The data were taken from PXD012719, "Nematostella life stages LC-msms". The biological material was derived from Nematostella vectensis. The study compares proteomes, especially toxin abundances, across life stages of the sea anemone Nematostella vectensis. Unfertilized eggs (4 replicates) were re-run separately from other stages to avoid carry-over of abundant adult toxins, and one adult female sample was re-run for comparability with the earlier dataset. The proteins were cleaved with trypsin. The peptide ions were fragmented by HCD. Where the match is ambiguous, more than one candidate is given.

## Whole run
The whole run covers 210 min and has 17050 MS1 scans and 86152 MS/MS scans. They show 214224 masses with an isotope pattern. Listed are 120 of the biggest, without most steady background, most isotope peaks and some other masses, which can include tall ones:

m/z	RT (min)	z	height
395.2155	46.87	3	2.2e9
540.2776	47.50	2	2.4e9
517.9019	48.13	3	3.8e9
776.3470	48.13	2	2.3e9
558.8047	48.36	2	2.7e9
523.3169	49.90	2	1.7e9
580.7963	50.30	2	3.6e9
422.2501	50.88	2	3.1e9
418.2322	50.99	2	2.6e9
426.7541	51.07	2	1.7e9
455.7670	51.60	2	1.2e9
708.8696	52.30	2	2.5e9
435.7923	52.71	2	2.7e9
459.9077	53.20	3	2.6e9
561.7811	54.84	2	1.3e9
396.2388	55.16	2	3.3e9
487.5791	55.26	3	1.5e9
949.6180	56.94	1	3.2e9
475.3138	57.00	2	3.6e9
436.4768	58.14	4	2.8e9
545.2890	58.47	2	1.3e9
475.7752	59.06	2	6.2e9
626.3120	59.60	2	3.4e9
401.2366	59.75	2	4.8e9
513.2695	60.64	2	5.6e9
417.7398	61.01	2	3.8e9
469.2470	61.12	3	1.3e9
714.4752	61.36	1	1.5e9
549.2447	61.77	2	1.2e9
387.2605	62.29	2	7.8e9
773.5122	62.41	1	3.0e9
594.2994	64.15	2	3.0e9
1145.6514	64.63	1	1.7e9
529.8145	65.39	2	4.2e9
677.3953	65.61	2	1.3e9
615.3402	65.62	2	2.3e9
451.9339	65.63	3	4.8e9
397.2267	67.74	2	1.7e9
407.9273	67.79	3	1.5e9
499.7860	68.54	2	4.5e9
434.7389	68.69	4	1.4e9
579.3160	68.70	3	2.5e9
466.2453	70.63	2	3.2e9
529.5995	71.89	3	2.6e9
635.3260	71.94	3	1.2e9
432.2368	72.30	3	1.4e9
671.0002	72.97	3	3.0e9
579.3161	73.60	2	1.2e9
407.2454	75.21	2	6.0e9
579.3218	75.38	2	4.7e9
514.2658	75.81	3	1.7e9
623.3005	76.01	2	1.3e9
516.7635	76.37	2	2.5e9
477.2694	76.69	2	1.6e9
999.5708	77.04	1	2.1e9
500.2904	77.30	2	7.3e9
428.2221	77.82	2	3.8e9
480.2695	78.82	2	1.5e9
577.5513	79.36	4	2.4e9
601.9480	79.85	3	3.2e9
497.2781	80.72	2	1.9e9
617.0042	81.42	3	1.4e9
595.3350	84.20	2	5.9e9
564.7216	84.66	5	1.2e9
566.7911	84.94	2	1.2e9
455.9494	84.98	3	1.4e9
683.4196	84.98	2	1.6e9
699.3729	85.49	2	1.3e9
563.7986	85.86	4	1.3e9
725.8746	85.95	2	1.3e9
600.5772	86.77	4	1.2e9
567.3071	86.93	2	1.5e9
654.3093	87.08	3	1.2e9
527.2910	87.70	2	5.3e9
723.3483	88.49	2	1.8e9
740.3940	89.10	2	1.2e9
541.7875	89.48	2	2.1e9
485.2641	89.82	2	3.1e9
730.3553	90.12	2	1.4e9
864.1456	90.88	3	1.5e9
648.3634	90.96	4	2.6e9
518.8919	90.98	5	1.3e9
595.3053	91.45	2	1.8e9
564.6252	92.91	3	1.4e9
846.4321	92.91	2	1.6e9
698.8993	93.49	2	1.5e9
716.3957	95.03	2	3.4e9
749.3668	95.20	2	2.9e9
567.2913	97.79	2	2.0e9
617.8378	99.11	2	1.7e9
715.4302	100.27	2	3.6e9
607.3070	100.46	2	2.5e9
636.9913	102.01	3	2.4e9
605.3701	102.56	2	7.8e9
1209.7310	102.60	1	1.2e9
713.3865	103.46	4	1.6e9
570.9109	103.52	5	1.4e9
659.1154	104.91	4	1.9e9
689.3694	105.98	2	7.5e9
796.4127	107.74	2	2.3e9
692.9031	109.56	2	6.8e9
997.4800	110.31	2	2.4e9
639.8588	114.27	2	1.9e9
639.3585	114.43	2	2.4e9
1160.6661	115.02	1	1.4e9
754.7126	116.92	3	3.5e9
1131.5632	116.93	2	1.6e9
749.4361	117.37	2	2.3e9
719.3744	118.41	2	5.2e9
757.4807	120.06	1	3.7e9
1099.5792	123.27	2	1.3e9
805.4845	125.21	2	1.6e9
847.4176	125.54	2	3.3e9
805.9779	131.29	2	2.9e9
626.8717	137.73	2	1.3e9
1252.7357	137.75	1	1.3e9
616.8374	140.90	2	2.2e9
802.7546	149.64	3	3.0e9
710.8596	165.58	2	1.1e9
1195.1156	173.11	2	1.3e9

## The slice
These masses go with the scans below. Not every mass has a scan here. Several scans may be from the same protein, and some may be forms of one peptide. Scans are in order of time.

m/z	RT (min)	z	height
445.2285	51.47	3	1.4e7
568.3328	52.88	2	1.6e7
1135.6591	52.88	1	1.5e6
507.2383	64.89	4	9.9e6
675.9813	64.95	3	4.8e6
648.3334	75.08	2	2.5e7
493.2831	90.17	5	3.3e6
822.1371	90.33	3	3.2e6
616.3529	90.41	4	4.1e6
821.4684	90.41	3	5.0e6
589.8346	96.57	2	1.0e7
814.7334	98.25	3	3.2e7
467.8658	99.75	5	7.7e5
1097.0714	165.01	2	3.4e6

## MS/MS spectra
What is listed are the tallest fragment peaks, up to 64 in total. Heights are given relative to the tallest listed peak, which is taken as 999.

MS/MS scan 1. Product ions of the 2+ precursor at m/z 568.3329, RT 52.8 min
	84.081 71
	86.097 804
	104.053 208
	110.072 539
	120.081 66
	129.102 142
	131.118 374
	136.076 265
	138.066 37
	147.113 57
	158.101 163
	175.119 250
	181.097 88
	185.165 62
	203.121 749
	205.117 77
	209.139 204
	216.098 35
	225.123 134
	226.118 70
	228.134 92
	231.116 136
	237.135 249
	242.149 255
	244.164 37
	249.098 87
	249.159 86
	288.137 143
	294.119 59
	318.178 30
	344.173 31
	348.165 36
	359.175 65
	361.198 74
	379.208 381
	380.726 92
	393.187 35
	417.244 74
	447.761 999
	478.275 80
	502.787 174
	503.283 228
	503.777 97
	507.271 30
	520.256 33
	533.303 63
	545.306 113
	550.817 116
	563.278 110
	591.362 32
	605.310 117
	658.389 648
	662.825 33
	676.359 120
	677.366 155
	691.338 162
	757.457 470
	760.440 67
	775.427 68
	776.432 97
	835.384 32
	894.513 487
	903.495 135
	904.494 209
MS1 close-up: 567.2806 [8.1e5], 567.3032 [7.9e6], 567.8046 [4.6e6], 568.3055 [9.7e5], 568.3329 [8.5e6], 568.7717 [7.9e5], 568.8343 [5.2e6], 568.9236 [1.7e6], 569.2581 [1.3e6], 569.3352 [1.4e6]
Suggested sequence: LQHVLQLER
Posterior probability: 99%
Protein: Importin N-terminal domain-containing protein (NEMVEDRAFT_v1g182805, A7RWP4)
Annotation: y1 175.119; y3 417.244; y4 545.306; y5 658.389; y6 757.457; y7 894.513; y7²⁺ 447.761; b2 242.149; b3 379.208; b4 478.275; b5 591.362; y8-H2O²⁺ 502.787; y8-NH3²⁺ 503.283; b2-NH3 225.123; b3-H2O 361.198; int HV-CO 209.139; int HV 237.135; immonium L/I 86.097; immonium H 110.072

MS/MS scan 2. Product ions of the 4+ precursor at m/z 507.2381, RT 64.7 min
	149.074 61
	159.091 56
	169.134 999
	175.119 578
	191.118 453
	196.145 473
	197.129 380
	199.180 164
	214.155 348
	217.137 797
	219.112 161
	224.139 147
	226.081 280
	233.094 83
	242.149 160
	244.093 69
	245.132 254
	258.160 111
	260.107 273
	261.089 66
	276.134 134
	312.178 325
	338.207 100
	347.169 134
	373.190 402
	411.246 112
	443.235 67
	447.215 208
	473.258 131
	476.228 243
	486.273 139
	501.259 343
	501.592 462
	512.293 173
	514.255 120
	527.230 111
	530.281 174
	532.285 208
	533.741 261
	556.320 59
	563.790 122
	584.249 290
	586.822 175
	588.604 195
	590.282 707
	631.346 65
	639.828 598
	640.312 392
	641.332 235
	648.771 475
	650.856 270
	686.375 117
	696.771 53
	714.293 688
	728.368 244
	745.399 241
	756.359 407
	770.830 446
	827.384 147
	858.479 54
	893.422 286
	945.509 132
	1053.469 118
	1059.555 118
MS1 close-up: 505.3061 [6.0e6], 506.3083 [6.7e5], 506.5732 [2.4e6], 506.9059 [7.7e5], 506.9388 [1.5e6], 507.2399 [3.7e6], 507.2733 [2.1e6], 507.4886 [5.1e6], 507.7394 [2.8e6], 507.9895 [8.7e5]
Suggested sequence: IMQILMENC(+57.02)HDETVHR
Posterior probability: 99%
Protein: Importin N-terminal domain-containing protein (NEMVEDRAFT_v1g182805, A7RWP4)
Annotation: y1 175.119; y2 312.178; y3 411.246; y4 512.293; y5 641.332; y6 756.359; y7 893.422; y7²⁺ 447.215; y8²⁺ 527.230; y9²⁺ 584.249; y10²⁺ 648.771; y11²⁺ 714.293; y12²⁺ 770.830; y13²⁺ 827.384; b2 245.132; b3 373.190; b4 486.273; a2 217.137

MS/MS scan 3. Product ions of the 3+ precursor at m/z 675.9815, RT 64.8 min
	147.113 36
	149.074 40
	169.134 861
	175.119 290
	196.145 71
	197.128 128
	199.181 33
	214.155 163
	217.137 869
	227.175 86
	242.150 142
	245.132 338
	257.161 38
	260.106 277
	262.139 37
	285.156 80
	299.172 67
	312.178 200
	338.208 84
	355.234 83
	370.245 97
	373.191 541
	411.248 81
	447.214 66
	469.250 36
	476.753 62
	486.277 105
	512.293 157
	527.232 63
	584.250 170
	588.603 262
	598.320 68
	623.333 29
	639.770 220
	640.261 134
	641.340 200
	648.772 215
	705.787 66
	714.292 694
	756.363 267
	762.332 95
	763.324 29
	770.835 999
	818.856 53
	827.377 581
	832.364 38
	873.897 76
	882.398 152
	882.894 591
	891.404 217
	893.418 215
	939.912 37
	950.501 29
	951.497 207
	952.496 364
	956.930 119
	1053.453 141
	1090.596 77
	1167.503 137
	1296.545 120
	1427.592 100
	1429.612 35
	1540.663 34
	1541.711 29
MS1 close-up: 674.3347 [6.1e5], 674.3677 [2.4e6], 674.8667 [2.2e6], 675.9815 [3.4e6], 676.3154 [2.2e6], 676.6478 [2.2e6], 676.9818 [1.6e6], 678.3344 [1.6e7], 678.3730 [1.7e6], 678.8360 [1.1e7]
The same neutral mass as scan 2, in a different charge state and at about the same time. Recurring here: scan 2's y7, y7²⁺, y8²⁺, y9²⁺, y10²⁺, y11²⁺, y12²⁺ and y13²⁺.
Suggested sequence: IMQILMENC(+57.02)HDETVHR
Posterior probability: 99%
Protein: Importin N-terminal domain-containing protein (NEMVEDRAFT_v1g182805, A7RWP4)
Annotation: y1 175.119; y2 312.178; y3 411.248; y4 512.293; y5 641.340; y6 756.363; y7 893.418; y7²⁺ 447.214; y8 1053.453; y8²⁺ 527.232; y9 1167.503; y9²⁺ 584.250; y10 1296.545; y10²⁺ 648.772; y11 1427.592; y11²⁺ 714.292; y12 1540.663; y12²⁺ 770.835; y13²⁺ 827.377; y14²⁺ 891.404; y15²⁺ 956.930; b2 245.132; b3 373.191; b4 486.277; y5-H2O 623.333; y10-H2O²⁺ 639.770; y10-NH3²⁺ 640.261; y11-NH3²⁺ 705.787; y13-NH3²⁺ 818.856; y14-H2O²⁺ 882.398; y14-NH3²⁺ 882.894; b4-NH3 469.250; a2 217.137; int IL-CO 199.181; int QI-CO 214.155; int IL 227.175; int QI 242.150; int MQ 260.106; int QIL 355.234

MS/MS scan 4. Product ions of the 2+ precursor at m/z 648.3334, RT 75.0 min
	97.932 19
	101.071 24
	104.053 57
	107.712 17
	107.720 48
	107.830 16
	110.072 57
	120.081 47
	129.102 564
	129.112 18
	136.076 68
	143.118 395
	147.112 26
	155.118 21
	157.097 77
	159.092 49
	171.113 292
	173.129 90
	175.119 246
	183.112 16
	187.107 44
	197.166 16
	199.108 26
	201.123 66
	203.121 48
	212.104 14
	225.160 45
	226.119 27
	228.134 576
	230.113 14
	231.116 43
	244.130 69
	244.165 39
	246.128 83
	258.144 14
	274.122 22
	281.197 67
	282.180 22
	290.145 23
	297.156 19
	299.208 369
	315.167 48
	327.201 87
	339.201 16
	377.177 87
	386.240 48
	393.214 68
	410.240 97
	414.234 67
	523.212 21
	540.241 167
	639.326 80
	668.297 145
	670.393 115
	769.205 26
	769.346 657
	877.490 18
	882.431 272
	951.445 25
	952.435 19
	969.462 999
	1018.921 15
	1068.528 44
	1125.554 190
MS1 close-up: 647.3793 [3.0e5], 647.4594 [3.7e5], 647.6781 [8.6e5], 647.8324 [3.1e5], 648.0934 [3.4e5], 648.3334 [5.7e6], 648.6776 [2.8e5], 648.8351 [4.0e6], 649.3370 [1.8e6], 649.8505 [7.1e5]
Suggested sequence: GLGVSITQYSDR
Posterior probability: 99%
Protein: Importin N-terminal domain-containing protein (NEMVEDRAFT_v1g182805, A7RWP4)
Annotation: y1 175.119; y2 290.145; y3 377.177; y4 540.241; y5 668.297; y6 769.346; y7 882.431; y8 969.462; y9 1068.528; y10 1125.554; b2 171.113; b3 228.134; b4 327.201; b5 414.234; y4-NH3 523.212; y8-H2O 951.445; y8-NH3 952.435; a2 143.118; a4 299.208; a5 386.240; precursor-H2O²⁺ 639.326; int GV-CO 129.102; int GV 157.097; int SI-CO 173.129; int SI-H2O 183.112; int VS 187.107; int SI 201.123; int TQ-H2O 212.104; int GVS-H2O 226.119; int TQ 230.113; int GVS 244.130; immonium Q 101.071; immonium R 129.112; immonium Y 136.076

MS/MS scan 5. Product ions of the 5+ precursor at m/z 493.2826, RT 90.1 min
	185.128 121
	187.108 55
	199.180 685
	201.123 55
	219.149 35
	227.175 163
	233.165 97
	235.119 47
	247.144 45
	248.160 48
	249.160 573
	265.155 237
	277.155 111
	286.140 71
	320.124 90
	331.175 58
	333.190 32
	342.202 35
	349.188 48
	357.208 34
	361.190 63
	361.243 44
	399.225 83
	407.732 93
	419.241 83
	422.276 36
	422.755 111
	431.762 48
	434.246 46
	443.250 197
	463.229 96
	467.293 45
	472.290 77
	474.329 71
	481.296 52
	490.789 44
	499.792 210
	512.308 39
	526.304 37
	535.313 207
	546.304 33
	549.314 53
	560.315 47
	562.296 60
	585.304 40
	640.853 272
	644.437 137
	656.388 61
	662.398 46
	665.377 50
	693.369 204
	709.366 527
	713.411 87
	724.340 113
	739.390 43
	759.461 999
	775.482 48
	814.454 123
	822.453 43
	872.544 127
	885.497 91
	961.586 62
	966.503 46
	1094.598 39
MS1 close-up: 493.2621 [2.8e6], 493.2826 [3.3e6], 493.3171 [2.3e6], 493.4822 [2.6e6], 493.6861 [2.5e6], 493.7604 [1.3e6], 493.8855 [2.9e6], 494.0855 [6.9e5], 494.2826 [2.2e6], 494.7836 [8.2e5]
Suggested sequence: SVKPHILSVFGDIALATGPHFKK
Posterior probability: 99%
Protein: Importin N-terminal domain-containing protein (NEMVEDRAFT_v1g182805, A7RWP4)
Annotation: y3 422.276; y5 656.388; y6 713.411; y6²⁺ 357.208; y7 814.454; y7²⁺ 407.732; y8 885.497; y8²⁺ 443.250; y9²⁺ 499.792; y10²⁺ 535.313; b2 187.108; b5 549.314; b6 662.398; b7 775.482; b8²⁺ 431.762; b9 961.586; b9²⁺ 481.296; b12²⁺ 640.853; b21²⁺ 1094.598; y8-H2O²⁺ 434.246; y9-H2O²⁺ 490.789; y10-H2O²⁺ 526.304; b8-H2O²⁺ 422.755; b9-H2O²⁺ 472.290; int GDI 286.140; int FGD 320.124
Another precursor seems to contribute: LIDGILLTK, charge 2, m/z 493.32; its peaks: b2 227.175; y2 248.160; b3 342.202; y3 361.243; b4 399.225; y4 474.329; b5 512.308; y6 644.437; y7 759.461; y8 872.544

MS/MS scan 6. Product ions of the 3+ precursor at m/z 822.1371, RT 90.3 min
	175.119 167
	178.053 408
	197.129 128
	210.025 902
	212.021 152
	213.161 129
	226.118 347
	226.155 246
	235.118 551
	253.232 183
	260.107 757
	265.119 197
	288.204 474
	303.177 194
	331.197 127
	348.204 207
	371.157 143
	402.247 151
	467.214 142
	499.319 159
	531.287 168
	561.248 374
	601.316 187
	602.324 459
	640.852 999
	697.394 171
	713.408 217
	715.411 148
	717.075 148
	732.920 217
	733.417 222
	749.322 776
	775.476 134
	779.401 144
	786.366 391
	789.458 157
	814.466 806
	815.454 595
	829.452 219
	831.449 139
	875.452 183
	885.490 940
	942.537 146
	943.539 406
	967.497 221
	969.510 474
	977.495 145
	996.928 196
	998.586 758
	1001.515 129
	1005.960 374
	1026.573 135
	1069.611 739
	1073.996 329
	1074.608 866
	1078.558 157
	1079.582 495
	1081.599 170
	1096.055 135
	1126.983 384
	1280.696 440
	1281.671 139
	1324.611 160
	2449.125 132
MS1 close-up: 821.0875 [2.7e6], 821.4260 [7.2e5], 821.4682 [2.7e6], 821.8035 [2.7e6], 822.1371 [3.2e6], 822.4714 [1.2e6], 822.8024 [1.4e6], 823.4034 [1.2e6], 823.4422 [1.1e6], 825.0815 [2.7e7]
Suggested sequence: SVKPHILSVFGDIALATGPHFKK via the M+2 peak
Posterior probability: 90%
Protein: Importin N-terminal domain-containing protein (NEMVEDRAFT_v1g182805, A7RWP4)
Annotation: y6 713.408; y7 814.466; y8 885.490; y9 998.586; y10 1069.611; y20²⁺ 1074.608; b7 775.476; b12 1280.696; b12²⁺ 640.852; b13²⁺ 697.394; b14²⁺ 732.920; b15²⁺ 789.458; b19-H2O²⁺ 943.539; precursor-H2O³⁺ 815.454; int PHI 348.204; b14²⁺ M+1 733.417

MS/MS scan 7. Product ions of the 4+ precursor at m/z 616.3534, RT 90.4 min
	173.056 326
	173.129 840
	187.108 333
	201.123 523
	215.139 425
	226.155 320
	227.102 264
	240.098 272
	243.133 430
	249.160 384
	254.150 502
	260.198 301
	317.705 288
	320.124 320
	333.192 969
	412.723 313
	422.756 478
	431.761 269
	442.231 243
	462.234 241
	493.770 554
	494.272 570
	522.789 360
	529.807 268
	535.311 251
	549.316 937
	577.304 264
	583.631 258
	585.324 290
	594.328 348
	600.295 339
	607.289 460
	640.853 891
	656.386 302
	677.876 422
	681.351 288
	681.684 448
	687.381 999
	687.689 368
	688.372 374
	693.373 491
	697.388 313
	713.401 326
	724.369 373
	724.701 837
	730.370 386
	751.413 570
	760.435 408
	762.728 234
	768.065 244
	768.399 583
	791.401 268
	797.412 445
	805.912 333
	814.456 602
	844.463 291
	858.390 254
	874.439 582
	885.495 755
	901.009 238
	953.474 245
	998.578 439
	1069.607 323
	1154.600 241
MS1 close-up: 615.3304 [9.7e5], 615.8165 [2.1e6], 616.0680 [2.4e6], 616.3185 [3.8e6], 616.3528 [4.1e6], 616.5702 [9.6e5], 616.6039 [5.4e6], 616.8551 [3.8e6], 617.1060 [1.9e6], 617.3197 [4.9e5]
The same neutral mass as scan 5, in a different charge state and at about the same time. Recurring here: that scan's b2, b5, b8²⁺, b12²⁺, y5, y7, y8 and y10²⁺.
Suggested sequence: SVKPHILSVFGDIALATGPHFKK
Posterior probability: 99%
Protein: Importin N-terminal domain-containing protein (NEMVEDRAFT_v1g182805, A7RWP4)
Annotation: y5 656.386; y7 814.456; y8 885.495; y9 998.578; y10 1069.607; y10²⁺ 535.311; y13²⁺ 677.876; y14²⁺ 751.413; y16²⁺ 844.463; y17²⁺ 901.009; b2 187.108; b5 549.316; b8²⁺ 431.761; b12²⁺ 640.853; b13²⁺ 697.388; b8-H2O²⁺ 422.756; int FGD 320.124

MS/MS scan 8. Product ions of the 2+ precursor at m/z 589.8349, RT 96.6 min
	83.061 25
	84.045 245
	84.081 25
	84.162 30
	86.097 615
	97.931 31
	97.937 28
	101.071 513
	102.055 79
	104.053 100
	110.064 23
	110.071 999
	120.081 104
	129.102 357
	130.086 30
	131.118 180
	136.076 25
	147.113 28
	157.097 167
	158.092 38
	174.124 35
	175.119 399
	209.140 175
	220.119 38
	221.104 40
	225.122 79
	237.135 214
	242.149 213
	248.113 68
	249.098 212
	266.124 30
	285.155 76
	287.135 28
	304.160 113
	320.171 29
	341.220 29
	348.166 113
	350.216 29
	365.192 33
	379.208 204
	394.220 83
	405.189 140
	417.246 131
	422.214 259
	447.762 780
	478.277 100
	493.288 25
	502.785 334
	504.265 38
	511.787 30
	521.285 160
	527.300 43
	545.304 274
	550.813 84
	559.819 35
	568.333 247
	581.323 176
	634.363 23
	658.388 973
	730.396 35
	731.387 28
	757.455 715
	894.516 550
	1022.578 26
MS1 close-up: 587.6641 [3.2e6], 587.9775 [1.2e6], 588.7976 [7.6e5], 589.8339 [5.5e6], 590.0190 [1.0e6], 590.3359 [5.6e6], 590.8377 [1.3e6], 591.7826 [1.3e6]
Compared with scan 1, the neutral mass is about 43.00 Da heavier. Shared peaks include that scan's y1, y3, y4, y5, y6, y7 and y7²⁺. Shifted by that mass: that scan's b2 to 285.155, b3 to 422.214, b4 to 521.285, b5 to 634.363.
Suggested sequence: (+43.01)-LQHVLQLER
Posterior probability: 90%
Protein: Importin N-terminal domain-containing protein (NEMVEDRAFT_v1g182805, A7RWP4)
Annotation: y1 175.119; y2 304.160; y3 417.246; y4 545.304; y5 658.388; y6 757.455; y7 894.516; y7²⁺ 447.762; y8 1022.578; y8²⁺ 511.787; b1 157.097; b2 285.155; b3 422.214; b4 521.285; b5 634.363; b8²⁺ 502.785; y1-NH3 158.092; y2-NH3 287.135; b3-NH3 405.189; a1 129.102; a3 394.220; a4 493.288; precursor-NH3²⁺ 581.323; int HV-CO 209.140; int HV 237.135; int LQ 242.149; int QH 266.124; int VLQ 341.220; int HVL 350.216; int QHV 365.192; int QHVL 478.277; immonium E-H2O 84.045; immonium L/I 86.097; immonium Q 101.071; immonium E 102.055; immonium H 110.071

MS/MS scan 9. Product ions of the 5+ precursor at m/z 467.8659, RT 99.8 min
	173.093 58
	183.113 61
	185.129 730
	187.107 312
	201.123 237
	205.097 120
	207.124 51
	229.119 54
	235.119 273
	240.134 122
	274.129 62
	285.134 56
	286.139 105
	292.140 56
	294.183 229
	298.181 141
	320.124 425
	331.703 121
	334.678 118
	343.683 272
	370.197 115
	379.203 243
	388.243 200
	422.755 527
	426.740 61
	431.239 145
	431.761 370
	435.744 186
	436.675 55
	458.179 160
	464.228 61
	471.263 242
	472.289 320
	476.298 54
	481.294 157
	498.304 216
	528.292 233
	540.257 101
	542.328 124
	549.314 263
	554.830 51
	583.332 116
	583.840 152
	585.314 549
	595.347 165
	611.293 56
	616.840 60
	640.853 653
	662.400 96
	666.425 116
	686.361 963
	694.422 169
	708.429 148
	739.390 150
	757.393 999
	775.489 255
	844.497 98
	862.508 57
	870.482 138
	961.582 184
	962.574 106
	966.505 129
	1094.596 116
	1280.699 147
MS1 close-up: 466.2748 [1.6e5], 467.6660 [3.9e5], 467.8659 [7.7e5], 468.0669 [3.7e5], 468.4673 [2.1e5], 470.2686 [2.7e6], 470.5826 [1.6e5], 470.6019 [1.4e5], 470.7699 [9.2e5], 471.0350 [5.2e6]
Suggested sequence: SVKPHILSVFGDIALATGPHFK via the M+1 peak
Posterior probability: 99%
Protein: Importin N-terminal domain-containing protein (NEMVEDRAFT_v1g182805, A7RWP4)
Annotation: y2 294.183; y3 431.239; y4 528.292; y5 585.314; y6 686.361; y6²⁺ 343.683; y7 757.393; y7²⁺ 379.203; y8 870.482; y8²⁺ 435.744; y9²⁺ 471.263; b2 187.107; b5 549.314; b6 662.400; b6²⁺ 331.703; b7 775.489; b7²⁺ 388.243; b8 862.508; b8²⁺ 431.761; b9 961.582; b9²⁺ 481.294; b10²⁺ 554.830; b12 1280.699; b12²⁺ 640.853; b21²⁺ 1094.596; y6-H2O²⁺ 334.678; y7-H2O 739.390; y7-H2O²⁺ 370.197; y8-H2O²⁺ 426.740; b8-H2O 844.497; b8-H2O²⁺ 422.755; b9-H2O²⁺ 472.289; int AT 173.093; int LS-H2O 183.113; int IA 185.129; int LS 201.123; int FG 205.097; int PH-CO 207.124; int DI 229.119; int PH 235.119; int HF 285.134; int GDI 286.139; int GPH 292.140; int FGD 320.124; int KPHI 476.298

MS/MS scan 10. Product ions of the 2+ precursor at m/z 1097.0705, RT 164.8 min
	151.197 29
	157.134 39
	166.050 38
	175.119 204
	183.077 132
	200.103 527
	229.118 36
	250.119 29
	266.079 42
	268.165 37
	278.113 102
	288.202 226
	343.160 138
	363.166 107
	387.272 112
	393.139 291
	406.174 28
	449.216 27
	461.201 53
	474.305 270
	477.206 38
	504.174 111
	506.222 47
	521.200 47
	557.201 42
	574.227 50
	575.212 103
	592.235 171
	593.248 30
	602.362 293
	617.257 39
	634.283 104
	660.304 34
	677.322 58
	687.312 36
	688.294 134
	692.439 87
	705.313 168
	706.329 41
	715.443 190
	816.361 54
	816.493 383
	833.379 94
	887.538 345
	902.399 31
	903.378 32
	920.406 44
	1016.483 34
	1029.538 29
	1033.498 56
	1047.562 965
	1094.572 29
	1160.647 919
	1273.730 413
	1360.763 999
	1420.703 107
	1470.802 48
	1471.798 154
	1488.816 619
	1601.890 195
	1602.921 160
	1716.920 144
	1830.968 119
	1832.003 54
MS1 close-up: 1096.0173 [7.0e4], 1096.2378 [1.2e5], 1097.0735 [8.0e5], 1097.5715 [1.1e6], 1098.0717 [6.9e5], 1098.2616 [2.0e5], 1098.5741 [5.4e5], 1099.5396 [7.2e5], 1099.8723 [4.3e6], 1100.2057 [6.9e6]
Suggested sequence: AQYNDLQSLLC(+57.02)ATLQSVLR
Posterior probability: 99%
Protein: Importin N-terminal domain-containing protein (NEMVEDRAFT_v1g182805, A7RWP4)
Annotation: y1 175.119; y2 288.202; y3 387.272; y4 474.305; y5 602.362; y6 715.443; y7 816.493; y8 887.538; y9 1047.562; y10 1160.647; y11 1273.730; y12 1360.763; y13 1488.816; y14 1601.890; y15 1716.920; y16 1830.968; b2 200.103; b3 363.166; b4 477.206; b5 592.235; b6 705.313; b7 833.379; b8 920.406; b9 1033.498; y9-H2O 1029.538; y13-H2O 1470.802; y13-NH3 1471.798; b2-NH3 183.077; b5-H2O 574.227; b5-NH3 575.212; b6-H2O 687.312; b6-NH3 688.294; b7-NH3 816.361; b8-H2O 902.399; b8-NH3 903.378; a4 449.216; a6 677.322; int DL 229.118; int YN-CO 250.119; int YN 278.113; int NDL 343.160; int YND 393.139; int QYN 406.174; int YNDL 506.222; int QYND 521.200

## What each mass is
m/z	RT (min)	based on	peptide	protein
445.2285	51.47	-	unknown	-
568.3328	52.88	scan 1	LQHVLQLER	Importin N-terminal domain-containing protein (A7RWP4)
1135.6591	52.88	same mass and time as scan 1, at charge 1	LQHVLQLER	Importin N-terminal domain-containing protein (A7RWP4)
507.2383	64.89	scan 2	IMQILMENC(+57.02)HDETVHR	Importin N-terminal domain-containing protein (A7RWP4)
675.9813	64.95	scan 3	IMQILMENC(+57.02)HDETVHR	Importin N-terminal domain-containing protein (A7RWP4)
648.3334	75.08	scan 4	GLGVSITQYSDR	Importin N-terminal domain-containing protein (A7RWP4)
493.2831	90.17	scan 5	SVKPHILSVFGDIALATGPHFKK	Importin N-terminal domain-containing protein (A7RWP4)
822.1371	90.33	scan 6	SVKPHILSVFGDIALATGPHFKK via the M+2 peak	Importin N-terminal domain-containing protein (A7RWP4)
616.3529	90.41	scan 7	SVKPHILSVFGDIALATGPHFKK	Importin N-terminal domain-containing protein (A7RWP4)
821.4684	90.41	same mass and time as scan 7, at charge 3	SVKPHILSVFGDIALATGPHFKK	Importin N-terminal domain-containing protein (A7RWP4)
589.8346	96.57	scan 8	(+43.01)-LQHVLQLER	Importin N-terminal domain-containing protein (A7RWP4)
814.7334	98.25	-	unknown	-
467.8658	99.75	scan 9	SVKPHILSVFGDIALATGPHFK via the M+1 peak	Importin N-terminal domain-containing protein (A7RWP4)
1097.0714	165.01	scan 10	AQYNDLQSLLC(+57.02)ATLQSVLR	Importin N-terminal domain-containing protein (A7RWP4)

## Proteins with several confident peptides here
- Scans 1, 2, 3, 4, 5, 6, 7, 8, 9 and 10: 6 peptides of Importin N-terminal domain-containing protein (NEMVEDRAFT_v1g182805, A7RWP4). These scans cover residues 557-565, 573-591 and 680-730 of its 875 residues.